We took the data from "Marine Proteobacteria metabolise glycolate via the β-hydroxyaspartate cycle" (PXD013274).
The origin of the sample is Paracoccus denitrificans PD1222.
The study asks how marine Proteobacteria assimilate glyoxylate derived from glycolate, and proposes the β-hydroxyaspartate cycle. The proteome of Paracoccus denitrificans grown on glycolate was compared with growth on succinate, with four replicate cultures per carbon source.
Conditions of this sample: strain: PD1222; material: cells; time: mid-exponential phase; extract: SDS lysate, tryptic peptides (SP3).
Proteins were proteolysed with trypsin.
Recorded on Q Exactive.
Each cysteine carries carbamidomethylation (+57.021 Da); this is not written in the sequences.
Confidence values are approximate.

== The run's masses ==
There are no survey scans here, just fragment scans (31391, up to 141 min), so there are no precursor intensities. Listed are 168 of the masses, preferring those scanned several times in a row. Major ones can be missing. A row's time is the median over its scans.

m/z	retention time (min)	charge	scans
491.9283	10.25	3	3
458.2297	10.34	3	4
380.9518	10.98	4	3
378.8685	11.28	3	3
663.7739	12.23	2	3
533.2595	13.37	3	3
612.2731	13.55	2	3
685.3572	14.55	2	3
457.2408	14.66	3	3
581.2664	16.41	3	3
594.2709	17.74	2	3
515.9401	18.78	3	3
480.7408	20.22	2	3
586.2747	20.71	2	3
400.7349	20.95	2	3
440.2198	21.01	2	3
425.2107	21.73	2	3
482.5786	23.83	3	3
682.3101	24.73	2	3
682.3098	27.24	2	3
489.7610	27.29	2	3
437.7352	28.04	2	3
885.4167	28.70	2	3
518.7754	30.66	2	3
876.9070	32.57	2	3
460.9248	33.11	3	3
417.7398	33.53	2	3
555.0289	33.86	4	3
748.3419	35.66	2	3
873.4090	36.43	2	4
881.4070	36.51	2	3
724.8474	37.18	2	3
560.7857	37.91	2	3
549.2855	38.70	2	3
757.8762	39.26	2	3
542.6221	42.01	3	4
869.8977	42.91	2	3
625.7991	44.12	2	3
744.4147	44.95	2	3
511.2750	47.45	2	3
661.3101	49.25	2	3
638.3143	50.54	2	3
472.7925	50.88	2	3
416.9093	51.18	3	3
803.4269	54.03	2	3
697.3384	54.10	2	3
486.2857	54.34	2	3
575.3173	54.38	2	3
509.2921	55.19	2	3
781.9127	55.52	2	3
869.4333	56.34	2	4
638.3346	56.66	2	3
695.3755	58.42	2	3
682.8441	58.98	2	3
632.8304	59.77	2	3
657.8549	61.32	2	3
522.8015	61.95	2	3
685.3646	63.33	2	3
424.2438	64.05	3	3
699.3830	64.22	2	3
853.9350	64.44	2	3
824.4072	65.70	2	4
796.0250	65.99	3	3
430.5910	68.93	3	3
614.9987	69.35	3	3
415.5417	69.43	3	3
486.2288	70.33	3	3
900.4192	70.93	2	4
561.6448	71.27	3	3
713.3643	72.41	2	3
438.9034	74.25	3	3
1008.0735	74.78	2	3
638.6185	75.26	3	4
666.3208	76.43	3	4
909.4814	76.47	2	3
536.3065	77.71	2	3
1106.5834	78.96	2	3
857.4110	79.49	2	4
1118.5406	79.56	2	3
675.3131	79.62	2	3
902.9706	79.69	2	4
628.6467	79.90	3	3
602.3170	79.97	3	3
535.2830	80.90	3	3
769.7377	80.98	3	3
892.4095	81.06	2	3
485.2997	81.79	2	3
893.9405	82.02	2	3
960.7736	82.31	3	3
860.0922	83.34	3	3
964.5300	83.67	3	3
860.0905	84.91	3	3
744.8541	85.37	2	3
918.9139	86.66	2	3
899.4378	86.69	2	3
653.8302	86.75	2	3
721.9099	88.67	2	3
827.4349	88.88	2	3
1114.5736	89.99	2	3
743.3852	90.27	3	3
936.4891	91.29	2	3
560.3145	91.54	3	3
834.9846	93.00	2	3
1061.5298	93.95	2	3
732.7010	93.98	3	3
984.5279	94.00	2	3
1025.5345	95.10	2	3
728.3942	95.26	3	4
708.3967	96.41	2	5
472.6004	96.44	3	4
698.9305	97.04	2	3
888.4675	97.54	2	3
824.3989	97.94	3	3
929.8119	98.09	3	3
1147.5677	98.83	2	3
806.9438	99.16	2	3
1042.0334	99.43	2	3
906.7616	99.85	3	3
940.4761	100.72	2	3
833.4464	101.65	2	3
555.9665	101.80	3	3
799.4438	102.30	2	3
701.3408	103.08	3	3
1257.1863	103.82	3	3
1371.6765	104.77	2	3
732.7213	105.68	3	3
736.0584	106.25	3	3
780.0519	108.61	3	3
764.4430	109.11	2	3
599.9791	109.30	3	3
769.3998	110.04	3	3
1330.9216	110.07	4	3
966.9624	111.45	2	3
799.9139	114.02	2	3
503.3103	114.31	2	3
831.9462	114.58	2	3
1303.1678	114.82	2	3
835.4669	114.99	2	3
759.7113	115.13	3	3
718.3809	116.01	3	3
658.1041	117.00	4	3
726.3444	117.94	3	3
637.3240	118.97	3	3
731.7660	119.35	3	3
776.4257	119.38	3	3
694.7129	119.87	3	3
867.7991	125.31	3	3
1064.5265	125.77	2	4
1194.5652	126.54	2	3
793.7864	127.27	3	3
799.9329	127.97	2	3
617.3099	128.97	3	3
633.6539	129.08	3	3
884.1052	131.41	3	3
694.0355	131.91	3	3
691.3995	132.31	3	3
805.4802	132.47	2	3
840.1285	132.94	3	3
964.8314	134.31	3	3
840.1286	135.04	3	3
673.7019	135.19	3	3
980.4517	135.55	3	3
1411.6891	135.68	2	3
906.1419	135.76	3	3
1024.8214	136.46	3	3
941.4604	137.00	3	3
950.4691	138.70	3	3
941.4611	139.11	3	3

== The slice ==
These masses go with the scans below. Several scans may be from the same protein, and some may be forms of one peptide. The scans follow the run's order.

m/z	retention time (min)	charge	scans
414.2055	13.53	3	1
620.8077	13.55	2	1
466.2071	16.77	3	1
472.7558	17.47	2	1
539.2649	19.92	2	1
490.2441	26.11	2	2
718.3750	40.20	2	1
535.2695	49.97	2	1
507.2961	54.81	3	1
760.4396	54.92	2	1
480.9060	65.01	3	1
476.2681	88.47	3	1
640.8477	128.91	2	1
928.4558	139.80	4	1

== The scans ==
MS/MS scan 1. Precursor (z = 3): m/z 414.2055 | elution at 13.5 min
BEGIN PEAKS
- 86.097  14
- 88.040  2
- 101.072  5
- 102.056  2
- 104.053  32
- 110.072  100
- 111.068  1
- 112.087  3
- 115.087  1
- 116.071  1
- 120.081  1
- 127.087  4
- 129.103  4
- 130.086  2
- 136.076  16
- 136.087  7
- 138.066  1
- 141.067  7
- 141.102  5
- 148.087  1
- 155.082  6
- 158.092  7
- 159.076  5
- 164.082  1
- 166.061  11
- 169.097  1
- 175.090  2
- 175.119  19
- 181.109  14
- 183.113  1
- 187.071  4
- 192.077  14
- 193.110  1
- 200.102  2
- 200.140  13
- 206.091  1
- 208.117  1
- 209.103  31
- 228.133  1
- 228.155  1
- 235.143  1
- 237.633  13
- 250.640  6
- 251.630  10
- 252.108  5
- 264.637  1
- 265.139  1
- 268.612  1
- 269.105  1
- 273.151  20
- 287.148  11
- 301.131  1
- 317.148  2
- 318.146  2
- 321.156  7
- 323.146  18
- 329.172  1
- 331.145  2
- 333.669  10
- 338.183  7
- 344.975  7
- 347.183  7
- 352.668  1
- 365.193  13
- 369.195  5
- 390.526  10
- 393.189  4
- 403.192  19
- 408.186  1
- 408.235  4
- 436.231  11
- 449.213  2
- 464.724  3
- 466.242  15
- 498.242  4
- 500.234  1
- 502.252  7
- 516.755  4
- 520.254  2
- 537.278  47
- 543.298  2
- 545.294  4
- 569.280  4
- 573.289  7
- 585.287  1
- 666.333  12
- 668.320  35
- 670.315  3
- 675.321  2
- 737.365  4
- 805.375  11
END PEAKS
Peak assignments: 110.072: H immonium; 537.278: y4; 668.320: y5; 104.053: M immonium; 209.103: b2; 175.119: y1; 403.192: y6++; 323.146: b3; 136.076: Y immonium; 466.242: y3; 181.109: a2; 86.097: L/I immonium; 200.140: NI-CO internal; 365.193: HNI internal; 287.148: b5++; 436.231: b4; 805.375: y6; 390.526: y9+++; 158.092: y1-NH3; 338.183: y2; 502.252: HNIH internal; 321.156: y2-NH3; 573.289: b5; 101.072: Q immonium; 252.108: HN internal; 516.755: y8++; 408.235: a4; 545.294: a5; 112.087: R-NH3 immonium; 200.102: AQ internal; 331.145: MAQ internal; 449.213: y3-NH3; 520.254: y4-NH3; 269.105: HM internal; 585.287: y9++; 228.133: NI internal; 352.668: b6++
Putative IDs:
- AHNIHMAQYR, probability 99%

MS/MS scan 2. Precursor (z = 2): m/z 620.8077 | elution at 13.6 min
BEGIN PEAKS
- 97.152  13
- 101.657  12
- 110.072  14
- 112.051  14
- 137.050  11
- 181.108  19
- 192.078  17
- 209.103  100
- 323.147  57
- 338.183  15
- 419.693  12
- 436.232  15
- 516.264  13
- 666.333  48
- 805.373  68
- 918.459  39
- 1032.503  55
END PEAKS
The same neutral mass as scan 1, in a different charge state and at about the same time. Recurring here: that scan's b2, b3, b4, y2 and y6.
Peak assignments: 209.103: b2; 805.373: y6; 323.147: b3; 1032.503: y8; 918.459: y7; 181.108: a2; 436.232: b4; 338.183: y2; 110.072: H immonium
Putative IDs:
- AHNIHMAQYR, probability 90%

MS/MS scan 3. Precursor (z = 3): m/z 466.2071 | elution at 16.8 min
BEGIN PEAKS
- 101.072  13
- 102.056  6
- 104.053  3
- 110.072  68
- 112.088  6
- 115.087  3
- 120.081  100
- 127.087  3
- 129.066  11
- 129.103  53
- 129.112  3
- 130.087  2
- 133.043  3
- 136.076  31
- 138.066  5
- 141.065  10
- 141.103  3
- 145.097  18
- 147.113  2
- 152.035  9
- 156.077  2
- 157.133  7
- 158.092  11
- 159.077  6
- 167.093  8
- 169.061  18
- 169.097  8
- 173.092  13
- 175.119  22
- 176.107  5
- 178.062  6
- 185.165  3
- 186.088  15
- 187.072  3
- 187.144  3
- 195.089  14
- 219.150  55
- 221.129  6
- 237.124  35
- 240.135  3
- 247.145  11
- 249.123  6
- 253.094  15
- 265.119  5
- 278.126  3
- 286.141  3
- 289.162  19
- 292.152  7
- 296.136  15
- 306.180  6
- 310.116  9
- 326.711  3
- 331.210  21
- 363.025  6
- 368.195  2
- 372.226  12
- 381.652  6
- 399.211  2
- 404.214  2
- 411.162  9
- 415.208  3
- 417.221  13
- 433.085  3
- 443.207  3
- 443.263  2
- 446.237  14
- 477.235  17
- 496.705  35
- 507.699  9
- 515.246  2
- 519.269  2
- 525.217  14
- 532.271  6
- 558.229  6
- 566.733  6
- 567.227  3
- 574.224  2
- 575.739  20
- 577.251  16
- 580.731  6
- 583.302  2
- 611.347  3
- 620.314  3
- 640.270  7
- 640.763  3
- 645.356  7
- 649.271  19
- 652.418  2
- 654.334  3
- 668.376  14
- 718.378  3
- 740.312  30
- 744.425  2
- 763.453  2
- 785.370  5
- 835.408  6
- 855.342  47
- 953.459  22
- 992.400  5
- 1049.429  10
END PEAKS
Peak assignments: 120.081: F immonium; 110.072: H immonium; 219.150: a2; 855.342: y7; 496.705: y8++; 136.076: Y immonium; 740.312: y6; 175.119: y1; 575.739: y10++; 649.271: y11++; 289.162: y3; 577.251: y5; 253.094: HD internal; 296.136: TGH internal; 186.088: QG internal; 525.217: y9++; 195.089: GH internal; 417.221: y4; 101.072: Q immonium; 247.145: b2; 158.092: y1-NH3; 1049.429: y9; 141.065: TG-H2O internal; 411.162: TGHD internal; 310.116: GHD internal; 167.093: GH-CO internal; 640.270: y11-H2O++; 159.077: TG internal; 221.129: FT-CO internal; 566.733: y10-H2O++; 112.088: R-NH3 immonium; 249.123: FT internal; 992.400: y8; 567.227: y10-NH3++; 129.112: R immonium; 640.763: y11-NH3++; 133.043: C(cam) immonium; 278.126: TGH-H2O internal; 443.207: FTGH internal; 399.211: y4-H2O
Putative IDs:
- VFTGHDYCQGGR, probability 99%

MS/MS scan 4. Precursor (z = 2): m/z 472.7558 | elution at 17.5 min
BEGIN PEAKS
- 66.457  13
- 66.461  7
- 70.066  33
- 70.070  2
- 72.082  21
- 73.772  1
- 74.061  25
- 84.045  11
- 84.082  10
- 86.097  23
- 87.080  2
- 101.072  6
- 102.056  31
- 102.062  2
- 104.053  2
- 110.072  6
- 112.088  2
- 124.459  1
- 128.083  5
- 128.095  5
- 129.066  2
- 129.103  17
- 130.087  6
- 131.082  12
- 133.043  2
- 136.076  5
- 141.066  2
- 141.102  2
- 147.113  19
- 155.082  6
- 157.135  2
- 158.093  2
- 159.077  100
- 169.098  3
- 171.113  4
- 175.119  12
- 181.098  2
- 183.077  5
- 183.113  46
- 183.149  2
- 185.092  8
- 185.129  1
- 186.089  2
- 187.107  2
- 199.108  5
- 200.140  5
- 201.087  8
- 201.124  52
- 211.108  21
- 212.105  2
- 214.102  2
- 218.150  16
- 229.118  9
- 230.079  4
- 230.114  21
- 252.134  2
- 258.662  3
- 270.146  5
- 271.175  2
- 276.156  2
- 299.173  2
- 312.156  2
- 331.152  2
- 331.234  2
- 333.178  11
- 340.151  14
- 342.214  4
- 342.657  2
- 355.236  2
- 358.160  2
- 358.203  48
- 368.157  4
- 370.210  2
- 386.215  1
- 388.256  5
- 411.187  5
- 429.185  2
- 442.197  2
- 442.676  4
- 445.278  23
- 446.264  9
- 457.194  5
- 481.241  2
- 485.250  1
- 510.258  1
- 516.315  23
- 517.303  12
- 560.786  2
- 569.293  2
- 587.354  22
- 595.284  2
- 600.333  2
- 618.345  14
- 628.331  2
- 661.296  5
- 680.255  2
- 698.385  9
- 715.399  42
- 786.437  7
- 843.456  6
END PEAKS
Peak assignments: 159.077: b2; 358.203: y7++; 715.399: y7; 70.066: P immonium; 102.056: E immonium; 74.061: a1; 86.097: L/I immonium; 230.114: b3; 147.113: y1; 129.103: y1-H2O; 618.345: y6; 131.082: a2; 517.303: y5; 333.178: y3; 84.045: E-H2O immonium; 84.082: K-NH3 immonium; 446.264: y4; 786.437: y8; 130.087: y1-NH3; 843.456: y9; 101.072: GA-CO internal; 199.108: PT internal; 270.146: APT internal; 171.113: IG internal; 169.098: AP internal; 212.105: b3-H2O; 141.102: AP-CO internal; 569.293: PTAIGE internal; 252.134: APT-H2O internal; 157.135: AI-CO internal; 181.098: PT-H2O internal; 276.156: y2; 129.066: GA internal; 141.066: b2-H2O; 600.333: y6-H2O; 481.241: b6-H2O; 185.129: AI internal
Putative IDs:
- TGAPTAIGEK, probability 99%

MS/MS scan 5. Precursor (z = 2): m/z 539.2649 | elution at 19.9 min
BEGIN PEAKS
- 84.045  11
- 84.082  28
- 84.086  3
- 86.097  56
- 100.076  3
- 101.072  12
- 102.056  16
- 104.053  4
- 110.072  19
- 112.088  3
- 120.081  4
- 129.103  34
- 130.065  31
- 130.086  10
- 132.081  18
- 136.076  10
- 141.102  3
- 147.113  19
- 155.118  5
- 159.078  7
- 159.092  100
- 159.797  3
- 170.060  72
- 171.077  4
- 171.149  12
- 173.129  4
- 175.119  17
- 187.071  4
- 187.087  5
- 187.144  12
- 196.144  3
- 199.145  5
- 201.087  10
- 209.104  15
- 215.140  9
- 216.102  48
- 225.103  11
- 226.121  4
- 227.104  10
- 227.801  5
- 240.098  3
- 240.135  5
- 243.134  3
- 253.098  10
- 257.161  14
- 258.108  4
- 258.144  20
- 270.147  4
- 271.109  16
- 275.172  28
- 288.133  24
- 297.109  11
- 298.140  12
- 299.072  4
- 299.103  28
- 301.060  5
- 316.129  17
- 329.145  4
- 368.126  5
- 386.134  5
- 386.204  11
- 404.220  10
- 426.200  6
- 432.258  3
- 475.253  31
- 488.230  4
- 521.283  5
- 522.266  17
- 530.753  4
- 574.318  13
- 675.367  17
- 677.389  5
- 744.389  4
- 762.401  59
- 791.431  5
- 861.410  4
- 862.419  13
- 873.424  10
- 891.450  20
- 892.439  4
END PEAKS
Peak assignments: 159.092: W immonium; 762.401: y7; 129.103: y1-H2O; 475.253: y4; 275.172: y2; 84.082: K-NH3 immonium; 288.133: a2; 258.144: y2-NH3; 891.450: y8; 147.113: y1; 316.129: b2; 675.367: y6; 102.056: E immonium; 257.161: y2-H2O; 574.318: y5; 101.072: Q immonium; 84.045: E-H2O immonium; 386.204: y3-H2O; 130.086: y1-NH3; 873.424: y8-H2O; 404.220: y3; 329.145: AEQ internal; 530.753: precursor-NH3++; 744.389: y7-H2O
Putative IDs:
- WESTVAEQK, probability 99%

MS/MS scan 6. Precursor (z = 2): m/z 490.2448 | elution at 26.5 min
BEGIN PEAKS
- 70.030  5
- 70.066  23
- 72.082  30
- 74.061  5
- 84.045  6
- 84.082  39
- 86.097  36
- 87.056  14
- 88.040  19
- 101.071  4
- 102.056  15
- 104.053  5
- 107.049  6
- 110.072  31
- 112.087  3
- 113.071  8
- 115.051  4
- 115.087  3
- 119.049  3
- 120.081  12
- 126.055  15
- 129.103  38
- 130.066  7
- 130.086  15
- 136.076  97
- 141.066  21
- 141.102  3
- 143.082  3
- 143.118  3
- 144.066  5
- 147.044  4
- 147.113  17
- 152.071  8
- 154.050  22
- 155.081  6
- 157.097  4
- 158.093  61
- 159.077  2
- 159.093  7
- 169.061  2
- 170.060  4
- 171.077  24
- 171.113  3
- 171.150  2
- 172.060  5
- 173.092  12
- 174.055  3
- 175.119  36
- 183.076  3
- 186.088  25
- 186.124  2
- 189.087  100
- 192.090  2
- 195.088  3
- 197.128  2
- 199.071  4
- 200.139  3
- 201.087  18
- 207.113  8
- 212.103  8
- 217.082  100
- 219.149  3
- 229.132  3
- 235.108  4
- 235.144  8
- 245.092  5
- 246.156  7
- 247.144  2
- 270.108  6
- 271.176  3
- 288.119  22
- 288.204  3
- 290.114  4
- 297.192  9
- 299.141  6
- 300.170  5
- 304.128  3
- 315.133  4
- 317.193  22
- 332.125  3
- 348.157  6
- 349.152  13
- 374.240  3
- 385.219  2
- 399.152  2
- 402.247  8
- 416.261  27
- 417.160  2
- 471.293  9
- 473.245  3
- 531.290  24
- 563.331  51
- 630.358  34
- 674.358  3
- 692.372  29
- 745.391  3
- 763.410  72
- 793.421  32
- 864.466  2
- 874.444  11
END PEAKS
Peak assignments: 189.087: a2; 217.082: b2; 763.410: y7; 158.093: y1-NH3; 563.331: y5; 175.119: y1; 72.082: V immonium; 692.372: y6; 416.261: y4; 317.193: y3; 288.119: b3; 201.087: EA internal; 102.056: E immonium; 120.081: F immonium; 173.092: EA-CO internal; 874.444: y8-H2O; 246.156: y2; 270.108: b3-H2O; 84.045: E-H2O immonium; 348.157: AEF internal; 300.170: y3-NH3; 199.071: b2-H2O; 143.118: VA-CO internal; 171.113: VA internal; 183.076: EA-H2O internal; 229.132: y2-NH3; 219.149: FV-CO internal; 112.087: R-NH3 immonium; 674.358: y6-H2O; 115.087: AA-CO internal; 143.082: AA internal; 247.144: FV internal; 399.152: b4-H2O; 417.160: b4
Putative IDs:
- SEAEFVAAR, probability 99%

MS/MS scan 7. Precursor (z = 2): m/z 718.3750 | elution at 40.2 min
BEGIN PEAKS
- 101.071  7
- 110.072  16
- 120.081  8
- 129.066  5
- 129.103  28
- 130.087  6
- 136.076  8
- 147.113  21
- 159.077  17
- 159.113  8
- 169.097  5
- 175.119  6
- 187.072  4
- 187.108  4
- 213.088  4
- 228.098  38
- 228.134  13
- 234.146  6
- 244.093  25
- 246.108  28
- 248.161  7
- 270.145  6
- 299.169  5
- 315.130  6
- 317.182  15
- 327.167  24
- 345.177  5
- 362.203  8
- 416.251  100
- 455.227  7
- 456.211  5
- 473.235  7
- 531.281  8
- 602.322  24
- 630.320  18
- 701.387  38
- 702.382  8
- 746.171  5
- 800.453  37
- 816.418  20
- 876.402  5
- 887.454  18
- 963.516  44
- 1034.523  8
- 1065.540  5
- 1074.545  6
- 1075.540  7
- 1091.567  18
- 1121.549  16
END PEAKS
Peak assignments: 416.251: y4; 963.516: y9; 228.098: b3-H2O; 701.387: y7; 800.453: y8; 246.108: b3; 129.103: y1-H2O; 327.167: b4-H2O; 602.322: y6; 147.113: y1; 816.418: b8-H2O; 887.454: b9-H2O; 1091.567: y10; 159.077: b2; 317.182: a4; 228.134: VQ internal; 531.281: y5; 159.113: SV-CO internal; 136.076: Y immonium; 248.161: y2; 455.227: b5-H2O; 473.235: b5; 1075.540: y10-NH3 isotope; 101.071: Q immonium; 1074.545: y10-NH3; 130.087: y1-NH3; 270.145: PAT internal; 169.097: PA internal; 456.211: b5-NH3; 345.177: b4; 213.088: DP internal; 187.108: SV internal
Putative IDs:
- TGSVQYVVADPATK, probability 99%
Apparently also in the isolation window: DAGASFAVSPGATER, 2+, precursor 718.34. Ions: 175.119: y1; 187.072: b2; 244.093: b3; 315.130: b4; 630.320: y6; 1034.523: y10

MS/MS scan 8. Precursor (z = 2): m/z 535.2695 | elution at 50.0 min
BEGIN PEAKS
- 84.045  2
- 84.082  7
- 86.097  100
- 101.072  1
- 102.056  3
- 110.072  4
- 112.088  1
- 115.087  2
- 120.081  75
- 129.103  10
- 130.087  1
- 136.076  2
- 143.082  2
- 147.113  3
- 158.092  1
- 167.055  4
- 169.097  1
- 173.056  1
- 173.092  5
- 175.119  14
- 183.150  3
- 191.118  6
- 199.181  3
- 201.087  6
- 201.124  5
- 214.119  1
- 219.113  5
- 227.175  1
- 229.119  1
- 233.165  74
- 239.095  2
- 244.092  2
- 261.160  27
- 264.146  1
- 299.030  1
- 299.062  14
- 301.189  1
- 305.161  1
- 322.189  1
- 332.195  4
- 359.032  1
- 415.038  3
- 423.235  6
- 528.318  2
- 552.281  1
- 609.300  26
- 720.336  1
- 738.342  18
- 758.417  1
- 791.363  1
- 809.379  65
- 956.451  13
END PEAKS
Peak assignments: 86.097: L/I immonium; 120.081: F immonium; 233.165: a2; 809.379: y7; 261.160: b2; 609.300: y5; 738.342: y6; 175.119: y1; 956.451: y8; 423.235: y3; 201.087: AE internal; 191.118: FA-CO internal; 219.113: FA internal; 173.092: AE-CO internal; 332.195: b3; 102.056: E immonium; 84.045: E-H2O immonium; 158.092: y1-NH3; 112.088: R-NH3 immonium; 322.189: y2; 720.336: y6-H2O; 305.161: y2-NH3; 791.363: y7-H2O; 552.281: y4
Putative IDs:
- LFAEGETFR, probability 99%

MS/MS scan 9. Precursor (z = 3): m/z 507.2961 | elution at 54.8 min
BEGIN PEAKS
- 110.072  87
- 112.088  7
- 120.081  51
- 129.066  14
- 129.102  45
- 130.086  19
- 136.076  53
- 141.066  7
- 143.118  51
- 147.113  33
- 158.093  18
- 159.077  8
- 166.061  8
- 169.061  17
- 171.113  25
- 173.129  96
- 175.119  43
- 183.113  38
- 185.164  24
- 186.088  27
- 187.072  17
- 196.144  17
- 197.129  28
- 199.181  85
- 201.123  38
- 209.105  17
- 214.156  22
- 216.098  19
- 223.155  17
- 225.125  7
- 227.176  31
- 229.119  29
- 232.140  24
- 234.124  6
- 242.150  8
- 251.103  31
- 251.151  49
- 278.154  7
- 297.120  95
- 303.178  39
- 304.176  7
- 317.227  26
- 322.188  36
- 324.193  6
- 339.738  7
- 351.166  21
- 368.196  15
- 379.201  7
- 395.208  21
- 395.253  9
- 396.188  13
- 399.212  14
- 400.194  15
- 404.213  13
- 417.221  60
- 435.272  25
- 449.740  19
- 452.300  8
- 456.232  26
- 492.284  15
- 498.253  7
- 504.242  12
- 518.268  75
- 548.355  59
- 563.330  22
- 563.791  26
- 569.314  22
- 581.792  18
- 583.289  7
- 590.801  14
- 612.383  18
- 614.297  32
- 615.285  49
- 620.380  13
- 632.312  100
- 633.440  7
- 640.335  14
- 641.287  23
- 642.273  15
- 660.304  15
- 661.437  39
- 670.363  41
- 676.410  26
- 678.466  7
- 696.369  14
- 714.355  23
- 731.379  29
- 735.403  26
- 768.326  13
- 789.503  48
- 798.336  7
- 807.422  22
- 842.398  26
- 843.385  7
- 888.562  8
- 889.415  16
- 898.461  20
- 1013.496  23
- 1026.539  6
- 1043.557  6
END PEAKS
Peak assignments: 632.312: y6; 110.072: H immonium; 199.181: a2; 518.268: y5; 417.221: y4; 548.355: b5; 615.285: y6-NH3; 789.503: b7; 175.119: y1; 661.437: b6; 303.178: y3; 322.188: LHA internal; 614.297: y6-H2O; 227.176: b2; 731.379: y7; 435.272: ILHA internal; 232.140: y2; 714.355: y7-NH3; 158.093: y1-NH3; 400.194: y4-NH3; 399.212: y4-H2O; 395.253: b7++; 888.562: b8; 112.088: R-NH3 immonium; 1043.557: y10; 1026.539: y10-NH3
Putative IDs:
- LILHALQVNTNAGR, probability 99%

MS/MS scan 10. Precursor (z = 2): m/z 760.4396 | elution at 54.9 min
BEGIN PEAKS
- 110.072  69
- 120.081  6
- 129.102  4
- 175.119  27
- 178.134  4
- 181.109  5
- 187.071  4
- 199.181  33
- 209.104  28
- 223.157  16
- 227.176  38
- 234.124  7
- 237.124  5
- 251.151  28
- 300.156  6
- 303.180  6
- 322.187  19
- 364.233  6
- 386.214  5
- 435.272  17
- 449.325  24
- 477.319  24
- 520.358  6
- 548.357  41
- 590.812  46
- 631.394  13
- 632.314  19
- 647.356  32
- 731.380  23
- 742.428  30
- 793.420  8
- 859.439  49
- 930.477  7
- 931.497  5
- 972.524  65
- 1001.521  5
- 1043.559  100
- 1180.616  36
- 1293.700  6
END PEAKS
The same neutral mass as scan 9, in a different charge state and at about the same time. Recurring here: scan 9's b2, b5, y1, y3, y6, y7 and y10.
Peak assignments: 1043.559: y10; 110.072: H immonium; 972.524: y9; 859.439: y8; 590.812: y11++; 548.357: b5; 227.176: b2; 1180.616: y11; 199.181: a2; 647.356: y12++; 251.151: LH internal; 209.104: HA internal; 175.119: y1; 477.319: b4; 449.325: a4; 731.380: y7; 322.187: LHA internal; 632.314: y6; 435.272: ILHA internal; 223.157: LH-CO internal; 1293.700: y12; 520.358: a5; 364.233: ILH internal; 303.180: y3; 181.109: HA-CO internal
Putative IDs:
- LILHALQVNTNAGR, probability 99%

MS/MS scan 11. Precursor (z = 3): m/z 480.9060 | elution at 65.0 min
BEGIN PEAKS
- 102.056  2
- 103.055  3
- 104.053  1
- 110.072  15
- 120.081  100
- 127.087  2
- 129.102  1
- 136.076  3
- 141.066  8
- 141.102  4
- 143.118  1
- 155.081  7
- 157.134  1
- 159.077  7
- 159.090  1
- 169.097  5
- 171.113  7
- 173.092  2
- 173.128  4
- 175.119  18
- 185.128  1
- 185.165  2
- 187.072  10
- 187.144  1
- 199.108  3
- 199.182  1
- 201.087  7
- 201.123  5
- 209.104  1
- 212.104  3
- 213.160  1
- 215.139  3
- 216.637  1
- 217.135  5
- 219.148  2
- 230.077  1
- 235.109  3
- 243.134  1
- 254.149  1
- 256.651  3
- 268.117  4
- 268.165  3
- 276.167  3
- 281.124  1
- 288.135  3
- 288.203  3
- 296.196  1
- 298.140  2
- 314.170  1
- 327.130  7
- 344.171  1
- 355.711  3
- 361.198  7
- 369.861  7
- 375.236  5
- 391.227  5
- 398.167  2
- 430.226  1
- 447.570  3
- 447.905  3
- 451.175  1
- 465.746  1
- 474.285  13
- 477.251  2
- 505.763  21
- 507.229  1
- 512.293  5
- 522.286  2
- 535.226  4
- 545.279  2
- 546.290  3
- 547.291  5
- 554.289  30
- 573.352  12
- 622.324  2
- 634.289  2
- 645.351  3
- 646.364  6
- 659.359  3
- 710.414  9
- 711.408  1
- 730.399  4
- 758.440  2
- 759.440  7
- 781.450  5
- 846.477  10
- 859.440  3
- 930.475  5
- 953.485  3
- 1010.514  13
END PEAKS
Peak assignments: 120.081: F immonium; 554.289: y10++; 505.763: y9++; 175.119: y1; 110.072: H immonium; 474.285: y3; 1010.514: y9; 573.352: y4; 187.072: b2; 710.414: y5; 327.130: PGGD internal; 369.861: y10+++; 159.077: a2; 155.081: PG internal; 361.198: y2; 781.450: y6; 391.227: y6++; 535.226: PGGDAH internal; 953.485: y8; 355.711: y5++; 212.104: PGG internal; 545.279: y10-H2O++; 127.087: PG-CO internal; 477.251: y8++; 398.167: PGGDA internal; 185.165: VL-CO internal; 230.077: GGD internal; 344.171: y2-NH3; 209.104: AH internal; 213.160: VL internal; 159.090: W immonium
Putative IDs:
- ADFPGGDAHVLWR, probability 99%
Apparently also in the isolation window: TPAELAEAFHVTR, 3+, precursor 481.25. Ions: 199.108: b2; 276.167: y2; 375.236: y3; 512.293: y4; 659.359: y5; 730.399: y6; 859.440: y7; 930.475: y8

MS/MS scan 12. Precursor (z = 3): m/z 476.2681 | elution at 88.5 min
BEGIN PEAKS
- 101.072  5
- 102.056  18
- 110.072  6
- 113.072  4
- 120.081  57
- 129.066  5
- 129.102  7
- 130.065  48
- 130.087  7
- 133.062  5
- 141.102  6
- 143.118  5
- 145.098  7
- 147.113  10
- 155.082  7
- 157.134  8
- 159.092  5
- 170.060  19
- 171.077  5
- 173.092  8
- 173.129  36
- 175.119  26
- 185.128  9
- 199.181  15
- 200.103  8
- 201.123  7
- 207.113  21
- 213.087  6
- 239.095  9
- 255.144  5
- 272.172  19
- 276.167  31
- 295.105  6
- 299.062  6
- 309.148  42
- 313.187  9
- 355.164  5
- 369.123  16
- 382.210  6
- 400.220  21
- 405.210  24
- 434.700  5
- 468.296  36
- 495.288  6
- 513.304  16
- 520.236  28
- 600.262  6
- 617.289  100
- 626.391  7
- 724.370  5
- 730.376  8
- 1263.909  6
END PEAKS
Peak assignments: 617.289: y5; 309.148: y5++; 173.129: a2; 276.167: y2; 520.236: y4; 175.119: y1; 405.210: y3; 400.220: b4; 102.056: E immonium; 513.304: b5; 185.128: AI internal; 313.187: IQA internal; 200.103: QA internal; 157.134: AI-CO internal; 730.376: y6; 201.123: b2; 626.391: b6; 213.087: PD internal; 495.288: b5-H2O; 382.210: b4-H2O; 600.262: y5-NH3; 101.072: Q immonium
Putative IDs:
- SIQAILALPDETR, probability 99%

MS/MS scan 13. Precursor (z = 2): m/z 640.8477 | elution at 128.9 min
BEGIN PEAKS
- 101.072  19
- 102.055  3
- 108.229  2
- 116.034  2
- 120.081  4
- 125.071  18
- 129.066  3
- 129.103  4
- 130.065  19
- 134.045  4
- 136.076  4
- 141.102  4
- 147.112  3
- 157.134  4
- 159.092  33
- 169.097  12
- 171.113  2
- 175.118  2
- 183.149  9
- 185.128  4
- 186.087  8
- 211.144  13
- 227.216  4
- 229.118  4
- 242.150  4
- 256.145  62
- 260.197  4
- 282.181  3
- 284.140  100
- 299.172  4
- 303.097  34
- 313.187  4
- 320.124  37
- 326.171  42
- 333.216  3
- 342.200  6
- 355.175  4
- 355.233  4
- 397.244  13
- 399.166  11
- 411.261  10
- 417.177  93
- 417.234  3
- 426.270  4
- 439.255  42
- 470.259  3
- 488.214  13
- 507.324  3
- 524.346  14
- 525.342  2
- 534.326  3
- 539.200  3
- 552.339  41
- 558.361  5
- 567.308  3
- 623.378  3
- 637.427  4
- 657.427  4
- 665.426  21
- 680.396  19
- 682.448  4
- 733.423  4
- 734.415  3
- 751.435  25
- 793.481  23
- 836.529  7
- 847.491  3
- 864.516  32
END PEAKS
Peak assignments: 284.140: PW internal; 417.177: y3; 256.145: PW-CO internal; 326.171: PLD internal; 439.255: b4; 552.339: b5; 320.124: y2; 159.092: W immonium; 864.516: b8; 793.481: b7; 665.426: b6; 101.072: Q immonium; 680.396: PLDLLQ internal; 524.346: a5; 211.144: b2; 488.214: y4; 169.097: AP internal; 399.166: y3-H2O; 411.261: a4; 183.149: a2; 836.529: a8; 342.200: LDL internal; 355.233: LLQ internal; 229.118: LD internal; 134.045: y1; 426.270: LLQA internal; 141.102: AP-CO internal; 313.187: LQA internal; 637.427: a6; 355.175: APW internal; 242.150: LQ internal; 847.491: b8-NH3; 470.259: DLLQ internal; 534.326: b5-H2O; 116.034: y1-H2O
Putative IDs:
- IPLDLLQAPWD, probability 99%

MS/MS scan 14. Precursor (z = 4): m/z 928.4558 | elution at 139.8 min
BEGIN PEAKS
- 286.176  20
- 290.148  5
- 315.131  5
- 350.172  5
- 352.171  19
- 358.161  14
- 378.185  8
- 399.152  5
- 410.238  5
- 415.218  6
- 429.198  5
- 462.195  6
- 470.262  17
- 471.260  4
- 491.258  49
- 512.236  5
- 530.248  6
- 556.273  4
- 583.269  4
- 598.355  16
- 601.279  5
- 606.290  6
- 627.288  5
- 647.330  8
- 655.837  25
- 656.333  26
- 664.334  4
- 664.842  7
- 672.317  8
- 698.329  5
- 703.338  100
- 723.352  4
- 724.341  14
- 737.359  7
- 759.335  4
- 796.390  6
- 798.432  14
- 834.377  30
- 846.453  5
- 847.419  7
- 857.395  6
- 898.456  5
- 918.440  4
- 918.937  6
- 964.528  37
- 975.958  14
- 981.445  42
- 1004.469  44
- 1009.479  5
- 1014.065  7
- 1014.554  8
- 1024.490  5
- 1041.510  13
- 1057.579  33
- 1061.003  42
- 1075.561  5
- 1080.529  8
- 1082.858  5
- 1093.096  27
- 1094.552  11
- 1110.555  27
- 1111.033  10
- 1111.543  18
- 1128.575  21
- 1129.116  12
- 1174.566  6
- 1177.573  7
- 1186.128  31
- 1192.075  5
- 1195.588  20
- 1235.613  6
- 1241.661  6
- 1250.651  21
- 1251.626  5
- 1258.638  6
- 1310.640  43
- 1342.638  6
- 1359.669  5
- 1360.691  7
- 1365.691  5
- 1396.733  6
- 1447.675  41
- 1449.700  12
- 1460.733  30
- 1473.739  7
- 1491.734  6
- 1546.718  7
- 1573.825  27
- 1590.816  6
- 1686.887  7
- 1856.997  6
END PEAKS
Peak assignments: 703.338: y7; 491.258: y5; 1004.469: y19++; 1310.640: b13-H2O; 981.445: y9; 1061.003: y20++; 1447.675: y13; 834.377: y8; 1110.555: y21++; 656.333: b13-H2O++ isotope; 655.837: b13-H2O++; 1195.588: y11; 286.176: TLA internal; 352.171: y7++; 975.958: y18++; 724.341: y13++; 1041.510: b10; 378.185: b3; 1473.739: b14-H2O; 737.359: b14-H2O++; 664.842: b13++; 1546.718: y14; 847.419: y15++; 1177.573: y11-H2O; 1258.638: b24++; 1235.613: y23++; 606.290: y6; 857.395: b8; 1491.734: b14; 1590.816: b15; 918.937: y17++ isotope; 1192.075: y22++; 1365.691: b26++; 315.131: GDAA internal; 1082.858: y31+++; 290.148: AAF internal; 429.198: b8++; 350.172: SYV internal; 601.279: b6-H2O; 918.440: y17++
Putative IDs:
- VMFSPGHTLASISYVIGDAAFVHDTLFMPDSGTAR, probability 99%

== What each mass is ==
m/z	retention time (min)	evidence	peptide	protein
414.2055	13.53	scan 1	AHNIHMAQYR	Beta-lactamase domain protein (A1BB73)
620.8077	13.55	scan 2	AHNIHMAQYR	Beta-lactamase domain protein (A1BB73)
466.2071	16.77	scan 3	VFTGHDYCQGGR	Beta-lactamase domain protein (A1BB73)
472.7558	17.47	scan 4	TGAPTAIGEK	Beta-lactamase domain protein (A1BB73)
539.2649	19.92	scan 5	WESTVAEQK	Beta-lactamase domain protein (A1BB73)
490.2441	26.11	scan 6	SEAEFVAAR	Beta-lactamase domain protein (A1BB73)
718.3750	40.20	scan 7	TGSVQYVVADPATK	Beta-lactamase domain protein (A1BB73)
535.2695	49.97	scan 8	LFAEGETFR	Beta-lactamase domain protein (A1BB73)
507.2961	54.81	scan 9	LILHALQVNTNAGR	Beta-lactamase domain protein (A1BB73)
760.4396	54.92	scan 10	LILHALQVNTNAGR	Beta-lactamase domain protein (A1BB73)
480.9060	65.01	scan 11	ADFPGGDAHVLWR	Beta-lactamase domain protein (A1BB73)
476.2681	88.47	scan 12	SIQAILALPDETR	Beta-lactamase domain protein (A1BB73)
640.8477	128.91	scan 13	IPLDLLQAPWD	Beta-lactamase domain protein (A1BB73)
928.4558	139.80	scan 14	VMFSPGHTLASISYVIGDAAFVHDTLFMPDSGTAR	Beta-lactamase domain protein (A1BB73)

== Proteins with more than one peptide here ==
- Scans 1, 2, 3, 4, 5, 6, 7, 8, 9, 10, 11, 12, 13 and 14: 12 peptides of Beta-lactamase domain protein (Pden_4706, A1BB73). These scans cover residues 33-46, 106-115, 142-150, 158-230, 234-261, 273-286 and 300-310 of its 310 residues.